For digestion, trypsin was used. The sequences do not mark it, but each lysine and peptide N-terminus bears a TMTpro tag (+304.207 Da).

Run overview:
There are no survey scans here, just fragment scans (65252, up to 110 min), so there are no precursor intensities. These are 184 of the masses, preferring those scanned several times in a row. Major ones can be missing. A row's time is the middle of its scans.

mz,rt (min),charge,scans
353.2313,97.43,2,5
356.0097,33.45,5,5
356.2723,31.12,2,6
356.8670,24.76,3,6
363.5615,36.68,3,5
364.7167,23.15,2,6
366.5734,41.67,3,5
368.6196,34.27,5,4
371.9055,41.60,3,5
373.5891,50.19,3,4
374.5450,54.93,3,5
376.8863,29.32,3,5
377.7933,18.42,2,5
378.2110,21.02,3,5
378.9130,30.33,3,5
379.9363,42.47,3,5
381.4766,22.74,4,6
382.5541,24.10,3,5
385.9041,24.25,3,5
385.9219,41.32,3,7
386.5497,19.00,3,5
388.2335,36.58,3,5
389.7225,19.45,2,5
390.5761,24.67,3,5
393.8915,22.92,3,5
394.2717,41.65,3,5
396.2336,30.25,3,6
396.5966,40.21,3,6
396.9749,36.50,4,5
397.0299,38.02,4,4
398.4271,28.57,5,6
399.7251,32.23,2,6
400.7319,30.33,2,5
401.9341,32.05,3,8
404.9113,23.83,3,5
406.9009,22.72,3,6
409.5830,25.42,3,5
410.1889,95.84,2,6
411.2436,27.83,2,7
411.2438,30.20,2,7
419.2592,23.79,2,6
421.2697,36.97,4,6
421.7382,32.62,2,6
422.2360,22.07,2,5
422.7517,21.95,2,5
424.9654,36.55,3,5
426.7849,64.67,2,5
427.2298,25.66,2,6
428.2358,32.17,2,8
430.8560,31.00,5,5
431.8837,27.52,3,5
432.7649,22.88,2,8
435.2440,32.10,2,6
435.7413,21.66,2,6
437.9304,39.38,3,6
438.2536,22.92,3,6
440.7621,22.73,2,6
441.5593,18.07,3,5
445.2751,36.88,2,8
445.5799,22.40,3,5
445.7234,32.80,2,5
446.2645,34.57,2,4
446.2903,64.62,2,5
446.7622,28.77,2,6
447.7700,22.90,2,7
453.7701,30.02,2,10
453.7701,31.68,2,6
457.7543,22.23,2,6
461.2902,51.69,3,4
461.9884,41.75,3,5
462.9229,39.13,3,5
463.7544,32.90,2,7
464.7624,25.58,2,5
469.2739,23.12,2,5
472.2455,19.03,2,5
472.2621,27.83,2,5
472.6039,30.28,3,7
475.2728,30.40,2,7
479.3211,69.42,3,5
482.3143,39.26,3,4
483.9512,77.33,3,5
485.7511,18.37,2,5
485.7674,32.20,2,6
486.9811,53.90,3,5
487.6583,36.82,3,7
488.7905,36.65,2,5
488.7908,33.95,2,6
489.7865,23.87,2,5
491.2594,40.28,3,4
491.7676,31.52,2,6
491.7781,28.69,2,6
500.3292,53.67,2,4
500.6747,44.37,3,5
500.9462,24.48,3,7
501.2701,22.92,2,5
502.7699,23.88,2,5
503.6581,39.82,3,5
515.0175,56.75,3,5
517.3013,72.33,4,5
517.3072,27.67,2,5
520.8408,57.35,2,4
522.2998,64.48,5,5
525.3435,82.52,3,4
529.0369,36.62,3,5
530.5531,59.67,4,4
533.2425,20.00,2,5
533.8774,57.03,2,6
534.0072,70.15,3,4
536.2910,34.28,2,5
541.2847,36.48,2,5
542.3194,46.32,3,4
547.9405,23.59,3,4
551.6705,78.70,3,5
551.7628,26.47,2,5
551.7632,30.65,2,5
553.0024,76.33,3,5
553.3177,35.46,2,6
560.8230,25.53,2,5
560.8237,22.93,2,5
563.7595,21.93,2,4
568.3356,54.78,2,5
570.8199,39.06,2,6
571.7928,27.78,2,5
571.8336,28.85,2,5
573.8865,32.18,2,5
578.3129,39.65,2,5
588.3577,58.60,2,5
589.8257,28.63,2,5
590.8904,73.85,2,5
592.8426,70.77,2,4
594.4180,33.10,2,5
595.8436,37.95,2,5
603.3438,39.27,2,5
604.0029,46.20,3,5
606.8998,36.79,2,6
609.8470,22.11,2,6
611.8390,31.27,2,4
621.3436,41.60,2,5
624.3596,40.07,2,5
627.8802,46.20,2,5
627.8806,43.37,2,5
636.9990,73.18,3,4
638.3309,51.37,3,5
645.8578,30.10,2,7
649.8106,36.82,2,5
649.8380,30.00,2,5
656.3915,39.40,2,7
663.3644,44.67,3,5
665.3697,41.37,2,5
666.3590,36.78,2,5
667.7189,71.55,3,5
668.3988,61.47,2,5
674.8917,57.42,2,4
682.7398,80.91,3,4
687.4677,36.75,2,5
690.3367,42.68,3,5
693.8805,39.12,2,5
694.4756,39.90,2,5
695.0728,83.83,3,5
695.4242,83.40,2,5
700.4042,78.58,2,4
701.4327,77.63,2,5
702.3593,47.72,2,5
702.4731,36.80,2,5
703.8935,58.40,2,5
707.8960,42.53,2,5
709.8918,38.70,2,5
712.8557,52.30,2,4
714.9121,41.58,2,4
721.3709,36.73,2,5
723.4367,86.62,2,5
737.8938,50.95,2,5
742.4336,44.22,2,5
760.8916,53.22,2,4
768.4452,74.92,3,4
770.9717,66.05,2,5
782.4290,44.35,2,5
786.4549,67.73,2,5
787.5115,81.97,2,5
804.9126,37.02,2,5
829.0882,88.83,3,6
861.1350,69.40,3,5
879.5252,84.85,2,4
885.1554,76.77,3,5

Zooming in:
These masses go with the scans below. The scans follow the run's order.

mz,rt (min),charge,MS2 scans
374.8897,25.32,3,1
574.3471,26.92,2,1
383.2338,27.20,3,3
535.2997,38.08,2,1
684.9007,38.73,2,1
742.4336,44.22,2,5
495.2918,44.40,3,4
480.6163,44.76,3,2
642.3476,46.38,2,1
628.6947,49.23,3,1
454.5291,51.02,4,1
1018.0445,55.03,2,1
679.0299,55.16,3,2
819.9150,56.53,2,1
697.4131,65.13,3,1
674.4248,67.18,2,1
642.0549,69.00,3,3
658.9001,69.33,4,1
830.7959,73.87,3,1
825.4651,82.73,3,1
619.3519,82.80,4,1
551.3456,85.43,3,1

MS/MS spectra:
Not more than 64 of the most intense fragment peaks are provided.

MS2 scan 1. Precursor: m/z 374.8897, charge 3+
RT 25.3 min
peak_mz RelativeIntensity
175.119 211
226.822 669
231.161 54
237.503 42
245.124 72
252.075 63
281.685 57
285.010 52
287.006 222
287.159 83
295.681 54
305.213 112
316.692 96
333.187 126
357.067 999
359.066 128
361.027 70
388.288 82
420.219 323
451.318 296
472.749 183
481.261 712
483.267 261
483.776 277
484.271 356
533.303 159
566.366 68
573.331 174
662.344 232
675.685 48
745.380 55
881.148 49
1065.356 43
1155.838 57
ID: RELSASR
Probability: 95%
Peak annotations: y1 at 175.119, y3 at 333.187, y4 at 420.219, y5 at 533.303, y6 at 662.344, b1²⁺ at 231.161, b2²⁺ at 295.681, y2-NH3 at 245.124, b2-NH3 at 573.331, cleaved tag at 305.213

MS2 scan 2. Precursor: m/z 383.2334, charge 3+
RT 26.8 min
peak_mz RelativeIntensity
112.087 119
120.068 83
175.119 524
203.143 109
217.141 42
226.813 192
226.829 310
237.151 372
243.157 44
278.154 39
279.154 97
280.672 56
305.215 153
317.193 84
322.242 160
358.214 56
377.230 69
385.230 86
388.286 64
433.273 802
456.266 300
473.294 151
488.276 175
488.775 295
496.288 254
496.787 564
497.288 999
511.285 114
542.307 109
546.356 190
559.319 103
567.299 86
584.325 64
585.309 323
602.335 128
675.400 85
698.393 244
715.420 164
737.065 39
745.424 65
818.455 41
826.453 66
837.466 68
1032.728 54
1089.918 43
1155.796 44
ID: QIEAARR
Probability: 95%
Peak annotations: y1 at 175.119, y4 at 473.294, y4²⁺ at 237.151, y5 at 602.335, y6 at 715.420, y6²⁺ at 358.214, b1 at 433.273, b2 at 546.356, b3 at 675.400, y3-NH3 at 385.230, y4-NH3 at 456.266, y5-H2O at 584.325, y5-NH3 at 585.309, y6-NH3 at 698.393, parent-H2O³⁺ at 377.230, immonium R-NH3 at 112.087, cleaved tag at 305.215

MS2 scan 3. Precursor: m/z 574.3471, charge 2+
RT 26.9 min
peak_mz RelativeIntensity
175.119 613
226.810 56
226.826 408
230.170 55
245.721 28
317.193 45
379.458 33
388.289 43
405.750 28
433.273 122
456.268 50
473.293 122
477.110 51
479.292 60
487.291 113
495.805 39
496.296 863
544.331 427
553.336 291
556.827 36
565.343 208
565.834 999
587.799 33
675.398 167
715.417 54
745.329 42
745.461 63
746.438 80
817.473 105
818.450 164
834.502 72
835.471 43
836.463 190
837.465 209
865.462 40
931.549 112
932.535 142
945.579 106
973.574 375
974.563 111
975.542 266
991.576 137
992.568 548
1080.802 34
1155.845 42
The same neutral mass as scan 2, at another charge and at about the same time. The peaks in common include scan 2's b1, b3, y1, y4 and y6.
ID: QIEAARR
Probability: 85%
Peak annotations: y1 at 175.119, y4 at 473.293, y6 at 715.417, b1 at 433.273, b3 at 675.398, b4 at 746.438, b5 at 817.473, b6 at 973.574, b6²⁺ at 487.291, y4-NH3 at 456.268, a6 at 945.579, parent-H2O²⁺ at 565.343, parent-NH3²⁺ at 565.834

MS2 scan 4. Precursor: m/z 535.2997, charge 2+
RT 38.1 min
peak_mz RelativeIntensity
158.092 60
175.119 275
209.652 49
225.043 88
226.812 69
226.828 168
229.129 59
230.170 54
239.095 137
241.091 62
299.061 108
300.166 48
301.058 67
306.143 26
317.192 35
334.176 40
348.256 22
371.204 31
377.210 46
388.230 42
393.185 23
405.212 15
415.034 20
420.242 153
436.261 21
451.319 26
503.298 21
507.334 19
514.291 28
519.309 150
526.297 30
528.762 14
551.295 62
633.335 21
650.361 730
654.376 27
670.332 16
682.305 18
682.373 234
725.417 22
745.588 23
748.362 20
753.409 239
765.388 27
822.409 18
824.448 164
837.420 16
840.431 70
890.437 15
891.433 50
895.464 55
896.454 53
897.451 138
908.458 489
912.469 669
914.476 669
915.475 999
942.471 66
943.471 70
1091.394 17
ID: DVYAAAR
Probability: 99%
Peak annotations: y1 at 175.119, y3 at 317.192, y4 at 388.230, y5 at 551.295, y6 at 650.361, b1 at 420.242, b2 at 519.309, b3 at 682.373, b4 at 753.409, b5 at 824.448, y1-NH3 at 158.092, y2-NH3 at 229.129, y3-NH3 at 300.166, y4-NH3 at 371.204, y6-NH3 at 633.335, a3 at 654.376, a4 at 725.417, parent-H2O²⁺ at 526.297, int. YAA at 306.143, int. VYA at 334.176, int. VYAA at 405.212

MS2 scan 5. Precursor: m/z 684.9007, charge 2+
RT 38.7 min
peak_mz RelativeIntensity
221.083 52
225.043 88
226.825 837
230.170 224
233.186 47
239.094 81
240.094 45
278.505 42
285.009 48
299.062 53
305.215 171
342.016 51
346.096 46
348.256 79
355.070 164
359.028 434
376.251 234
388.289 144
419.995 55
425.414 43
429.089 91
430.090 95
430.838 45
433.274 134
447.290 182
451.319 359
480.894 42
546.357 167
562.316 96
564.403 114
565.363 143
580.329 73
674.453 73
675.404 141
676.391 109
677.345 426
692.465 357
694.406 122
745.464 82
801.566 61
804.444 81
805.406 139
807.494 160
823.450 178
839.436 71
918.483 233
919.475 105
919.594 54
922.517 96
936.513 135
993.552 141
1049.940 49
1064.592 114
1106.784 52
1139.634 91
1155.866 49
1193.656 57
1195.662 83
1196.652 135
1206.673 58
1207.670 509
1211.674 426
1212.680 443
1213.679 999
ID: AAVEENK
Probability: 99%
Peak annotations: y1 at 451.319, y2 at 565.363, y3 at 694.406, y4 at 823.450, y5 at 922.517, y6 at 993.552, b1 at 376.251, b2 at 447.290, b3 at 546.357, b4 at 675.404, b5 at 804.444, b6 at 918.483, a1 at 348.256, parent-NH3²⁺ at 676.391, cleaved tag at 305.215

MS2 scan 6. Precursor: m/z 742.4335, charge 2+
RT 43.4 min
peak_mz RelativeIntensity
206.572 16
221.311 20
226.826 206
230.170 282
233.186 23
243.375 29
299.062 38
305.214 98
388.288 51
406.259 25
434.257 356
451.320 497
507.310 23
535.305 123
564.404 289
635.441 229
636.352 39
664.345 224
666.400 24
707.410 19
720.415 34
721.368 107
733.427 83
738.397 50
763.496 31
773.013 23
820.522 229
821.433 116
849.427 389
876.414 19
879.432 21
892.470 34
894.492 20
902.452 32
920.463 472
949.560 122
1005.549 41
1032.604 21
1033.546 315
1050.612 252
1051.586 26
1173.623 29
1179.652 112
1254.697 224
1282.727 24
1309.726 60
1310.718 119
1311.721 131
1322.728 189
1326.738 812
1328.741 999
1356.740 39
ID: ETEGQALK
Probability: 99%
Peak annotations: y1 at 451.320, y2 at 564.404, y3 at 635.441, y4 at 763.496, y5 at 820.522, y6 at 949.560, y7 at 1050.612, b1 at 434.257, b2 at 535.305, b3 at 664.345, b4 at 721.368, b5 at 849.427, b6 at 920.463, b7 at 1033.546, y7-H2O at 1032.604, b6-H2O at 902.452, a1 at 406.259, a2 at 507.310, a3 at 636.352, a5 at 821.433, a6 at 892.470, a7 at 1005.549, parent-H2O²⁺ at 733.427, cleaved tag at 305.214

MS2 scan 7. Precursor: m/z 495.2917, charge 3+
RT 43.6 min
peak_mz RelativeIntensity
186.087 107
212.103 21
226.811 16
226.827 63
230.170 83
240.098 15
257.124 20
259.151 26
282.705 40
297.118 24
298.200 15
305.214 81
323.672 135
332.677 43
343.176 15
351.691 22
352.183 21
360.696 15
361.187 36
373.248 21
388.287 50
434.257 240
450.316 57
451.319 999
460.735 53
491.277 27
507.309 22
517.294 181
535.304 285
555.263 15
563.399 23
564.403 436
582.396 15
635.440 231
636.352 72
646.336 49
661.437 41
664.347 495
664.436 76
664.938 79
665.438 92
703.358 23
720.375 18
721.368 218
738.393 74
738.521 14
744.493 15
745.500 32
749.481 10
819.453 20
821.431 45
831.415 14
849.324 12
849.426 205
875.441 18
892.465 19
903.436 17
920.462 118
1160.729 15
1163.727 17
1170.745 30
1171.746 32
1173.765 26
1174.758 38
Same neutral mass as scan 6, at another charge and at about the same time. The peaks in common include that scan's b2, b3, b4, b5, b6, y1, y2 and y3.
ID: ETEGQALK
Probability: 99%
Peak annotations: y1 at 451.319, y2 at 564.403, y2²⁺ at 282.705, y3 at 635.440, b1 at 434.257, b2 at 535.304, b3 at 664.347, b4 at 721.368, b5 at 849.426, b6 at 920.462, b2-H2O at 517.294, b3-H2O at 646.336, b4-H2O at 703.358, b5-H2O at 831.415, b6-NH3 at 903.436, a2 at 507.309, a3 at 636.352, a5 at 821.431, a6 at 892.465, int. GQ at 186.087, int. GQA at 257.124, cleaved tag at 305.214

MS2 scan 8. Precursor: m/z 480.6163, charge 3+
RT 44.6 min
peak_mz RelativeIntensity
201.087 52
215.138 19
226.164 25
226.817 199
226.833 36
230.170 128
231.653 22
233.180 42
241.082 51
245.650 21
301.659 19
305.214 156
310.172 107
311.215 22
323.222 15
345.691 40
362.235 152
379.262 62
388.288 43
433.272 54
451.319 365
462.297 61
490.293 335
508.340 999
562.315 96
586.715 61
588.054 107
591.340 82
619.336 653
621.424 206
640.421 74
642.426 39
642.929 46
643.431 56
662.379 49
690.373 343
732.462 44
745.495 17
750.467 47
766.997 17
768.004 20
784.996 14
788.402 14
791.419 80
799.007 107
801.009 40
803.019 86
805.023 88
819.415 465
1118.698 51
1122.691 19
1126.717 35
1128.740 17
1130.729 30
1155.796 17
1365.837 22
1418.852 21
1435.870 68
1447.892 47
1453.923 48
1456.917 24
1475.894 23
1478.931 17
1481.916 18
ID: GQEAELGK
Probability: 99%
Peak annotations: y1 at 451.319, y1²⁺ at 226.164, y2 at 508.340, y3 at 621.424, y3²⁺ at 311.215, y4 at 750.467, b1 at 362.235, b2 at 490.293, b3 at 619.336, b4 at 690.373, b5 at 819.415, y4-H2O at 732.462, a2 at 462.297, a3 at 591.340, a4 at 662.379, a5 at 791.419, int. EA at 201.087, cleaved tag at 305.214

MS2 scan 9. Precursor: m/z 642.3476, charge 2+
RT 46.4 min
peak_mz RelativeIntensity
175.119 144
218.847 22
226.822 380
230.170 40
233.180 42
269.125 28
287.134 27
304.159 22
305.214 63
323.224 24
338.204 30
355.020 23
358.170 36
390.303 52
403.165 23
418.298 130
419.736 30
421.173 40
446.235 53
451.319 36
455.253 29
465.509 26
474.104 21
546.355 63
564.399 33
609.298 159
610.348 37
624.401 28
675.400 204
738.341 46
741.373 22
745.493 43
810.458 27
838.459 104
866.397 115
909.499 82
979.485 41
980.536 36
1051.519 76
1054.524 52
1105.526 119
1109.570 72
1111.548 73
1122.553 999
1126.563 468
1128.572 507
ID: IQEYAAER
Probability: 99%
Peak annotations: y1 at 175.119, y2 at 304.159, y4 at 446.235, y5 at 609.298, y6 at 738.341, y7 at 866.397, b1 at 418.298, b2 at 546.355, b3 at 675.400, b4 at 838.459, b5 at 909.499, b6 at 980.536, b7 at 1109.570, y2-NH3 at 287.134, y3-NH3 at 358.170, a1 at 390.303, int. QEY at 421.173, cleaved tag at 305.214

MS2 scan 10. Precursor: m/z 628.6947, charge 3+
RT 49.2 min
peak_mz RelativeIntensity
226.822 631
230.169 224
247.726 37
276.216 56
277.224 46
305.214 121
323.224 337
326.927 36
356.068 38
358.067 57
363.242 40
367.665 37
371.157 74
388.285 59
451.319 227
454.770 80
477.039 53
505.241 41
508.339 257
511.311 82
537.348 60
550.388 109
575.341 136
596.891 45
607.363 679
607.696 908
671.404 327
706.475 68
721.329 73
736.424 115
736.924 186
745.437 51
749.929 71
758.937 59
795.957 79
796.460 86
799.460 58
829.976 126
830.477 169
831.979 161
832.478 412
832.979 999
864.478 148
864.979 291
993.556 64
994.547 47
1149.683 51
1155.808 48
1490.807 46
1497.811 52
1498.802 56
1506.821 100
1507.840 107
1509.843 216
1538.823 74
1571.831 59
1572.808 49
ID: LDAMRGISMPGK
Probability: 50%
Peak annotations: y1 at 451.319, y2 at 508.339, y4 at 736.424, y7 at 993.556, y8 at 1149.683, y8²⁺ at 575.341, cleaved tag at 305.214

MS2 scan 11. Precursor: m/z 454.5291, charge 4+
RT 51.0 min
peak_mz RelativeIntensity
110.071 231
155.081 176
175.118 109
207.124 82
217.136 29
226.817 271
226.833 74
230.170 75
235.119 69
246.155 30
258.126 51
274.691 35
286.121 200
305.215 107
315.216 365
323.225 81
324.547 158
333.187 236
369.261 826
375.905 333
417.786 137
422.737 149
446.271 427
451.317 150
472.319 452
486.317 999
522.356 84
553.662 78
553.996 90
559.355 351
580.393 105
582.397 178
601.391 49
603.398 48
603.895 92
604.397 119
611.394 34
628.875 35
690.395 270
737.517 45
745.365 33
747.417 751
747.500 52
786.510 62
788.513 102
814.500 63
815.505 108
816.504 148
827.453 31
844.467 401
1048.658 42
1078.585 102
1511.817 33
ID: KPHPGMLLSAR
Probability: 85%
Competing matches: KPHPGMLISAR (15%)
Peak annotations, taking the likeliest candidate: y1 at 175.118, y2 at 246.155, y3 at 333.187, y4 at 446.271, y5 at 559.355, y6 at 690.395, y7 at 747.417, y8 at 844.467, y8²⁺ at 422.737, y10 at 1078.585, b1 at 737.517, b1²⁺ at 369.261, b2²⁺ at 417.786, b3²⁺ at 486.317, b3³⁺ at 324.547, b5³⁺ at 375.905, b6²⁺ at 628.875, int. PG at 155.081, int. PH-CO at 207.124, int. PH at 235.119, int. PGM at 286.121, immonium H at 110.071, cleaved tag at 305.215

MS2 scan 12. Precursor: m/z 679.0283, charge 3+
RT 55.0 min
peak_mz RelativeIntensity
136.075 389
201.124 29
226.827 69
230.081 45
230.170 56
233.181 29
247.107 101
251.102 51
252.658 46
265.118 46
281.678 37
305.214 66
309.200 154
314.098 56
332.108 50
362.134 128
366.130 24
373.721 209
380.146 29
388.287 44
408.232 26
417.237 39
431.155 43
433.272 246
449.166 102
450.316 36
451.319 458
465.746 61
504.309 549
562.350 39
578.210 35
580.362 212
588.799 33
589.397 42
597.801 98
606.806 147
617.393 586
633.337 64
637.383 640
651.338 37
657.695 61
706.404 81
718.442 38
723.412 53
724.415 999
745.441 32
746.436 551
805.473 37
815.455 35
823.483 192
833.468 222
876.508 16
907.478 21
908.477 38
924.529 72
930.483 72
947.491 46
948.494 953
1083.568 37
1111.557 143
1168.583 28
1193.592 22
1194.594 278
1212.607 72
ID: QALESDYTVSGEK
Probability: 90%
Peak annotations: y1 at 451.319, y2 at 580.362, y3 at 637.383, y4 at 724.415, y5 at 823.483, y6 at 924.529, b1 at 433.272, b2 at 504.309, b3 at 617.393, b4 at 746.436, b5 at 833.468, b6 at 948.494, b7 at 1111.557, b8 at 1212.607, y2-H2O at 562.350, y2-H2O²⁺ at 281.678, y4-H2O at 706.404, y5-H2O at 805.473, b5-H2O at 815.455, b6-H2O at 930.483, b8-H2O at 1194.594, a3 at 589.397, a4 at 718.442, a7 at 1083.568, int. TV at 201.124, int. YT-H2O at 247.107, int. YT at 265.118, int. ESD-H2O at 314.098, int. ESD at 332.108, int. DYT-H2O at 362.134, int. SDY at 366.130, int. DYT at 380.146, immonium Y at 136.075, cleaved tag at 305.214

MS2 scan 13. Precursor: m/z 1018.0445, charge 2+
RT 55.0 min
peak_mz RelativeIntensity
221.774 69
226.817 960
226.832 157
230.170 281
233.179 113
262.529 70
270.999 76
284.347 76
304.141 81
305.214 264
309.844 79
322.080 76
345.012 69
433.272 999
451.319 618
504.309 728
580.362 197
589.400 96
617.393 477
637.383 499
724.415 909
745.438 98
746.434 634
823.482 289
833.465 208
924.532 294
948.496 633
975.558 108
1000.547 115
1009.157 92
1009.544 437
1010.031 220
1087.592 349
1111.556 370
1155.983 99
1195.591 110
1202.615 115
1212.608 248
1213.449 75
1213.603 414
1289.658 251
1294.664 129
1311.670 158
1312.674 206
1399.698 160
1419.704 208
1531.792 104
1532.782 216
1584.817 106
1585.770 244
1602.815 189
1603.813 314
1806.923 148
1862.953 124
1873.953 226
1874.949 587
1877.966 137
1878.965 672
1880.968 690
The same neutral mass as scan 12, in a different charge state and at about the same time. The peaks in common include that scan's b7, b8, y1, y2, y3, y4, y5 and y6.
ID: QALESDYTVSGEK
Probability: 99%
Peak annotations: y1 at 451.319, y2 at 580.362, y3 at 637.383, y4 at 724.415, y5 at 823.482, y6 at 924.532, y7 at 1087.592, y8 at 1202.615, y9 at 1289.658, y11 at 1531.792, y12 at 1602.815, b1 at 433.272, b2 at 504.309, b3 at 617.393, b4 at 746.434, b5 at 833.465, b6 at 948.496, b7 at 1111.556, b8 at 1212.608, b9 at 1311.670, y12-H2O at 1584.817, a3 at 589.400, cleaved tag at 305.214, b9 iso1 at 1312.674, y12 iso1 at 1603.813

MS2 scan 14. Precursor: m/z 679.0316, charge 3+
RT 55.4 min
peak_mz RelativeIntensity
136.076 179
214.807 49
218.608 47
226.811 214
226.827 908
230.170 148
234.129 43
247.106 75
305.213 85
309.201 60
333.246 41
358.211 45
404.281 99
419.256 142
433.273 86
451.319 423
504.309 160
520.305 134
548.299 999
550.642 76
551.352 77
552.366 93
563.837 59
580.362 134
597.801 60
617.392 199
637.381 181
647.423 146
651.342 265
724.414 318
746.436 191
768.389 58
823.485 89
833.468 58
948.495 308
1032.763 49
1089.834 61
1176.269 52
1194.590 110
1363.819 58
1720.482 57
The same neutral mass as scan 13, in a different charge state and at about the same time. Shared peaks include scan 13's b4, b5, b6, y1, y2, y3, y4 and y5.
ID: QALESDYTVSGEK
Probability: 99%
Peak annotations: y1 at 451.319, y2 at 580.362, y3 at 637.381, y4 at 724.414, y5 at 823.485, b1 at 433.273, b2 at 504.309, b3 at 617.392, b4 at 746.436, b5 at 833.468, b6 at 948.495, b8-H2O at 1194.590, immonium Y at 136.076, cleaved tag at 305.213

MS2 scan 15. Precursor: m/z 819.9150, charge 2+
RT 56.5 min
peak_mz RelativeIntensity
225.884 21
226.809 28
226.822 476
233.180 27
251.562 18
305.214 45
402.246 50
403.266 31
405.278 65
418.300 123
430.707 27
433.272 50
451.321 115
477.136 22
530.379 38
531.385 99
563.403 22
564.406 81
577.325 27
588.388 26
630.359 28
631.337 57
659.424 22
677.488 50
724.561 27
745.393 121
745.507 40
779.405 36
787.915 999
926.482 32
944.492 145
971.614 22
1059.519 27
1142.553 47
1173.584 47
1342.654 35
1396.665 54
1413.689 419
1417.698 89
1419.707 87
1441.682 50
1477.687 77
ID: QM[+15.9949]DQWVELNR
Probability: 90%
Peak annotations: y3 at 402.246, y5 at 630.359, y7 at 944.492, y8 at 1059.519, b1 at 433.272, y7-H2O at 926.482, y9-CH4SO at 1142.553, b3-CH4SO at 631.337, b7-CH4SO at 1173.584, a1 at 405.278, parent-CH4SO²⁺ at 787.915, cleaved tag at 305.214

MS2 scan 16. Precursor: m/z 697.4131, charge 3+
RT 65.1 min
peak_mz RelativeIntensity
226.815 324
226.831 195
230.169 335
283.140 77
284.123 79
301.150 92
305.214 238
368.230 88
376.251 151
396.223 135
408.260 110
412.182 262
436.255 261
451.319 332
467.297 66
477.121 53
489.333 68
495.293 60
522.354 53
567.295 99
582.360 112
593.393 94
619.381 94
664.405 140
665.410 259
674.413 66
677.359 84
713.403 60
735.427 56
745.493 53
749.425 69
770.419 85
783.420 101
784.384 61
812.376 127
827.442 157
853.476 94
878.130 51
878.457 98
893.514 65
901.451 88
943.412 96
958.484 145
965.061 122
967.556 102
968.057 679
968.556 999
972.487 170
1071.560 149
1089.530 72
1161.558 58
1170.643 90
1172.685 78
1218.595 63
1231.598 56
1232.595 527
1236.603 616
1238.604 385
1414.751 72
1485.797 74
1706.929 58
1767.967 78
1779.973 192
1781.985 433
ID: ALGQMKEMAAK
Probability: 90%
Peak annotations: y1 at 451.319, y2 at 522.354, y3 at 593.393, y5 at 853.476, b1 at 376.251, b2 at 489.333, b4 at 674.413, b6²⁺ at 619.381, b8²⁺ at 749.425, cleaved tag at 305.214
Likely co-fragmented peptide: MMGGMMK, charge 2, m/z 697.37; its peaks: b2 at 567.295, y2 at 582.360, y3 at 713.403, y4 at 770.419, b5 at 812.376, y5 at 827.442, b6 at 943.412, y6 at 958.484

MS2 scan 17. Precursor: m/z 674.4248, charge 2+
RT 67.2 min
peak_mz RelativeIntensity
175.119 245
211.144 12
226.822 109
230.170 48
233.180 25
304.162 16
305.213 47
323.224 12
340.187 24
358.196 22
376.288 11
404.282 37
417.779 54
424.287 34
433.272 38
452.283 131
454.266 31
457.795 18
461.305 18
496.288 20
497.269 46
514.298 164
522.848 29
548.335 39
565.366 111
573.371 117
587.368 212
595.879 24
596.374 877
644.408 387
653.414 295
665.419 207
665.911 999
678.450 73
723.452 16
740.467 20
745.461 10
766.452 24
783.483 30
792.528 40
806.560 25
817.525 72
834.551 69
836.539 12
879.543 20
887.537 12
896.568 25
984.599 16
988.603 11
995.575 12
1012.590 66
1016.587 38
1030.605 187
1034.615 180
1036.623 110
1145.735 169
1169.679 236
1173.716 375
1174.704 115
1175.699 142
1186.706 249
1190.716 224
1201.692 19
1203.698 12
ID: FIIRPLER
Probability: 99%
Peak annotations: y1 at 175.119, y2 at 304.162, y4 at 514.298, y6 at 783.483, y7 at 896.568, b1 at 452.283, b2 at 565.366, b3 at 678.450, b4 at 834.551, b4²⁺ at 417.779, b6²⁺ at 522.848, b7²⁺ at 587.368, y4-H2O at 496.288, y4-NH3 at 497.269, y6-NH3 at 766.452, y7-NH3 at 879.543, b4-NH3 at 817.525, b5-NH3²⁺ at 457.795, a1 at 424.287, a4 at 806.560, parent-H2O²⁺ at 665.419, parent-NH3²⁺ at 665.911, int. PL at 211.144, int. PLE at 340.187, cleaved tag at 305.213

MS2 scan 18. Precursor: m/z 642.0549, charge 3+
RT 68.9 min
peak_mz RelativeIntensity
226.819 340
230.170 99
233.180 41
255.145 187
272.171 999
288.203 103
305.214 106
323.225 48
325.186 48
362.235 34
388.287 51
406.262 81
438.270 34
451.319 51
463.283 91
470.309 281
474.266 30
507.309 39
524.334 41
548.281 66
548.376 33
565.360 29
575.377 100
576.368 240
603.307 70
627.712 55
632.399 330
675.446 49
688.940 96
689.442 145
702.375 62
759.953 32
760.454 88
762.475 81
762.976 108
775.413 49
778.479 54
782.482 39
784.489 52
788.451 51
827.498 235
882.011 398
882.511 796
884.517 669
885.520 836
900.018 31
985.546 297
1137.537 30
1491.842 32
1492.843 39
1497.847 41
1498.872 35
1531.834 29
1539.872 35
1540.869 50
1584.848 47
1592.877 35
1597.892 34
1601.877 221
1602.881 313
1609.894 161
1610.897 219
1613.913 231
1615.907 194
ID: TTKPLNIFEPR
Probability: 99%
Peak annotations: y2 at 272.171, y4 at 548.281, y6 at 775.413, y8 at 985.546, y10²⁺ at 759.953, b1 at 406.262, b2 at 507.309, b3²⁺ at 470.309, b5²⁺ at 575.377, b6²⁺ at 632.399, b7²⁺ at 688.940, b8²⁺ at 762.475, y2-NH3 at 255.145, int. PLN at 325.186, int. PLNI at 438.270, cleaved tag at 305.214, b7²⁺ iso1 at 689.442, b8²⁺ iso1 at 762.976

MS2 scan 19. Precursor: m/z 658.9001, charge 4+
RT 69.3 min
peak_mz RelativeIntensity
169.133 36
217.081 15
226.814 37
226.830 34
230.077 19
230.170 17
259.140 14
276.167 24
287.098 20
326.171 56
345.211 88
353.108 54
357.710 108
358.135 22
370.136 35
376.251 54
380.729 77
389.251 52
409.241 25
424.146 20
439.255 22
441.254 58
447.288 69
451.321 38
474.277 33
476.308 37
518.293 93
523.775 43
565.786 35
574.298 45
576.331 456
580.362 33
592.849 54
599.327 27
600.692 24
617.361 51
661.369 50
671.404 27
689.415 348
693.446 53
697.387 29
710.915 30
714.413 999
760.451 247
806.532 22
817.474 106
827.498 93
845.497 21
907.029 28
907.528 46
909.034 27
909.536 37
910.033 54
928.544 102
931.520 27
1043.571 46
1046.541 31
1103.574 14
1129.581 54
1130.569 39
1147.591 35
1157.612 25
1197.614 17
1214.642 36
ID: AKDFNHVVIGHILEK
Probability: 99%
Peak annotations: y1 at 451.321, y2 at 580.362, y3 at 693.446, y4 at 806.532, b1 at 376.251, b5²⁺ at 592.849, b6³⁺ at 441.254, b7²⁺ at 710.915, b7³⁺ at 474.277, b8²⁺ at 760.451, b10²⁺ at 845.497
Likely co-fragmented peptide: AAELAGNDTIPVEITR, charge 3, m/z 658.70; its peaks: y2 at 276.167, y3 at 389.251, b2 at 447.288, y4 at 518.293, b3 at 576.331, y5 at 617.361, b4 at 689.415, y6 at 714.413, b6 at 817.474, y7 at 827.498, y8 at 928.544, b7 at 931.520, y9 at 1043.571, b8 at 1046.541, b9 at 1147.591, y10 at 1157.612, y11 at 1214.642

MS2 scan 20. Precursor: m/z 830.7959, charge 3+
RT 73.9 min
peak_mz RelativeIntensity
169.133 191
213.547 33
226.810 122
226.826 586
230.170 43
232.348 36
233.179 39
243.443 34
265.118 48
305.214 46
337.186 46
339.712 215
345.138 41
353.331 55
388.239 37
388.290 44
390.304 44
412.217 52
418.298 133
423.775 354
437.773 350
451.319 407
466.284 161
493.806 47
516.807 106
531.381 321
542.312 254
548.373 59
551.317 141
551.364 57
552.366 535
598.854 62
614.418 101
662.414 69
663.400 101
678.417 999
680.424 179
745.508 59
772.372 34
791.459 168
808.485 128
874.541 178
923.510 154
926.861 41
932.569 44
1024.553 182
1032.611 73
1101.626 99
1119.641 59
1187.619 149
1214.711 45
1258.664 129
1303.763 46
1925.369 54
ID: LIM[+15.9949]PVGTSLAYTDQQTK
Probability: 99%
Peak annotations: y1 at 451.319, y2 at 552.366, y3 at 680.424, y4 at 808.485, y5 at 923.510, y6 at 1024.553, y7 at 1187.619, y8 at 1258.664, b1 at 418.298, b2 at 531.381, b3 at 678.417, b5 at 874.541, b7 at 1032.611, b8 at 1119.641, b10 at 1303.763, y3-H2O at 662.414, y3-NH3 at 663.400, y4-NH3 at 791.459, b3-CH4SO at 614.418, b8-H2O at 1101.626, b9-H2O at 1214.711, a1 at 390.304, int. YT at 265.118, int. TDQ at 345.138, cleaved tag at 305.214

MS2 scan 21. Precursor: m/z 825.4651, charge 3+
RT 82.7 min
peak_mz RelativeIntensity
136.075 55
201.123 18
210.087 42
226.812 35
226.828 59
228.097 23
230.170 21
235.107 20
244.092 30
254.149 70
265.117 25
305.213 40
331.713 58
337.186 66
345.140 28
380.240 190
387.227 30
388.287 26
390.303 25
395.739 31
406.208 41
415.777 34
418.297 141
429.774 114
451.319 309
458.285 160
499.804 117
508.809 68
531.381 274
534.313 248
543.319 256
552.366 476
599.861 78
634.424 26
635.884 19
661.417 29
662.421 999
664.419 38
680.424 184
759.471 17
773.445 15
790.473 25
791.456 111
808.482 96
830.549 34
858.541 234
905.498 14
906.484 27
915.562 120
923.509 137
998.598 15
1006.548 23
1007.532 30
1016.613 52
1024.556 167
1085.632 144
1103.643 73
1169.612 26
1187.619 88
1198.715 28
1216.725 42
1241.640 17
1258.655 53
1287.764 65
Relative to scan 20, this peptide measures about 15.99 Da lighter. The peaks in common include that scan's y1, y2, y3, y4, y5, y6, y7 and y8. Shifted by that mass: scan 20's b3 to 662.421, b5 to 858.541, b7 to 1016.613, b8 to 1103.643, b10 to 1287.764.
ID: LIMPVGTSLAYTDQQTK
Probability: 99%
Peak annotations: y1 at 451.319, y2 at 552.366, y3 at 680.424, y4 at 808.482, y5 at 923.509, y6 at 1024.556, y7 at 1187.619, y8 at 1258.655, b1 at 418.297, b2 at 531.381, b3 at 662.421, b4 at 759.471, b5 at 858.541, b6 at 915.562, b7 at 1016.613, b8 at 1103.643, b9 at 1216.725, b10 at 1287.764, y3-H2O²⁺ at 331.713, y4-H2O at 790.473, y4-NH3 at 791.456, y4-H2O²⁺ at 395.739, y5-H2O at 905.498, y5-NH3 at 906.484, y6-H2O at 1006.548, y6-NH3 at 1007.532, y7-H2O at 1169.612, y8-NH3 at 1241.640, b7-H2O at 998.598, b8-H2O at 1085.632, b9-H2O at 1198.715, a1 at 390.303, a3 at 634.424, a5 at 830.549, int. SL at 201.123, int. AY at 235.107, int. DQ at 244.092, int. PVG at 254.149, int. YT at 265.117, int. TDQ at 345.140, immonium Y at 136.075, cleaved tag at 305.213

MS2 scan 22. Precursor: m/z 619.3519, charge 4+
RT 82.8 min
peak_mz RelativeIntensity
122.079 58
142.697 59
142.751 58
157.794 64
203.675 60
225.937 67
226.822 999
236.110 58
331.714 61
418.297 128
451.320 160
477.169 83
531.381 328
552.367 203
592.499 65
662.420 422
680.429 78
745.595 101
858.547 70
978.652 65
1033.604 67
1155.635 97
The same neutral mass as scan 21, at another charge and at about the same time. Recurring here: scan 21's b1, b2, b3, b5, y1, y2 and y3.
ID: LIMPVGTSLAYTDQQTK
Probability: 90%
Peak annotations: y1 at 451.320, y2 at 552.367, y3 at 680.429, b1 at 418.297, b2 at 531.381, b3 at 662.420, b5 at 858.547, y3-H2O²⁺ at 331.714

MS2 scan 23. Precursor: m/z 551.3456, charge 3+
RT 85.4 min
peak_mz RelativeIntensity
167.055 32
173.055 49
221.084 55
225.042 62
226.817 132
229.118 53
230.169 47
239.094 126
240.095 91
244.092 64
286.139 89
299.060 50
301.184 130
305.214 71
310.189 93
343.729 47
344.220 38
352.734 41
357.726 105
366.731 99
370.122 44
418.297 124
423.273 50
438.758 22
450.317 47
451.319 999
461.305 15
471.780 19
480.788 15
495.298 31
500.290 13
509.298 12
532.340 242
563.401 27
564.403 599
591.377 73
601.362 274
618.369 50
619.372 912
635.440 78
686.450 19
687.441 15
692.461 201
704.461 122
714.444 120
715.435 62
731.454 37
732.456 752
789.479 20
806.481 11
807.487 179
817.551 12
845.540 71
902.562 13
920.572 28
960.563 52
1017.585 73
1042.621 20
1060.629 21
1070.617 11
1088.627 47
ID: LNSLLDGALK
Probability: 99%
Peak annotations: y1 at 451.319, y2 at 564.403, y3 at 635.440, y4 at 692.461, y5 at 807.487, y6 at 920.572, b1 at 418.297, b2 at 532.340, b3 at 619.372, b4 at 732.456, b5 at 845.540, b6 at 960.563, b7 at 1017.585, b8 at 1088.627, y5-H2O at 789.479, y6-H2O at 902.562, b3-H2O at 601.362, b4-H2O at 714.444, b4-NH3 at 715.435, b8-H2O at 1070.617, a3 at 591.377, a4 at 704.461, a8 at 1060.629, int. DG at 173.055, int. LD at 229.118, int. DGA at 244.092, int. LDG at 286.139, cleaved tag at 305.214

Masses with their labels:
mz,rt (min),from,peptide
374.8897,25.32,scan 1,RELSASR
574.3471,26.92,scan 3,QIEAARR
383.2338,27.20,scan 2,QIEAARR
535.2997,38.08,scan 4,DVYAAAR
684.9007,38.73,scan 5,AAVEENK
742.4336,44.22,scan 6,ETEGQALK
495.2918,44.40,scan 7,ETEGQALK
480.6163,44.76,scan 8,GQEAELGK
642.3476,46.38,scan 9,IQEYAAER
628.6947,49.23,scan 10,LDAMRGISMPGK (only a guess)
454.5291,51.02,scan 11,KPHPGMLLSAR
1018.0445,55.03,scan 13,QALESDYTVSGEK
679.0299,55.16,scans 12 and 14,QALESDYTVSGEK
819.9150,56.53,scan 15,QM[+15.9949]DQWVELNR
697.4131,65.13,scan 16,ALGQMKEMAAK
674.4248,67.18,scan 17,FIIRPLER
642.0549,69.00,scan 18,TTKPLNIFEPR
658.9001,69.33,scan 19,AKDFNHVVIGHILEK
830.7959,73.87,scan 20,LIM[+15.9949]PVGTSLAYTDQQTK
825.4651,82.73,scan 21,LIMPVGTSLAYTDQQTK
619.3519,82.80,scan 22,LIMPVGTSLAYTDQQTK
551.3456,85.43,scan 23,LNSLLDGALK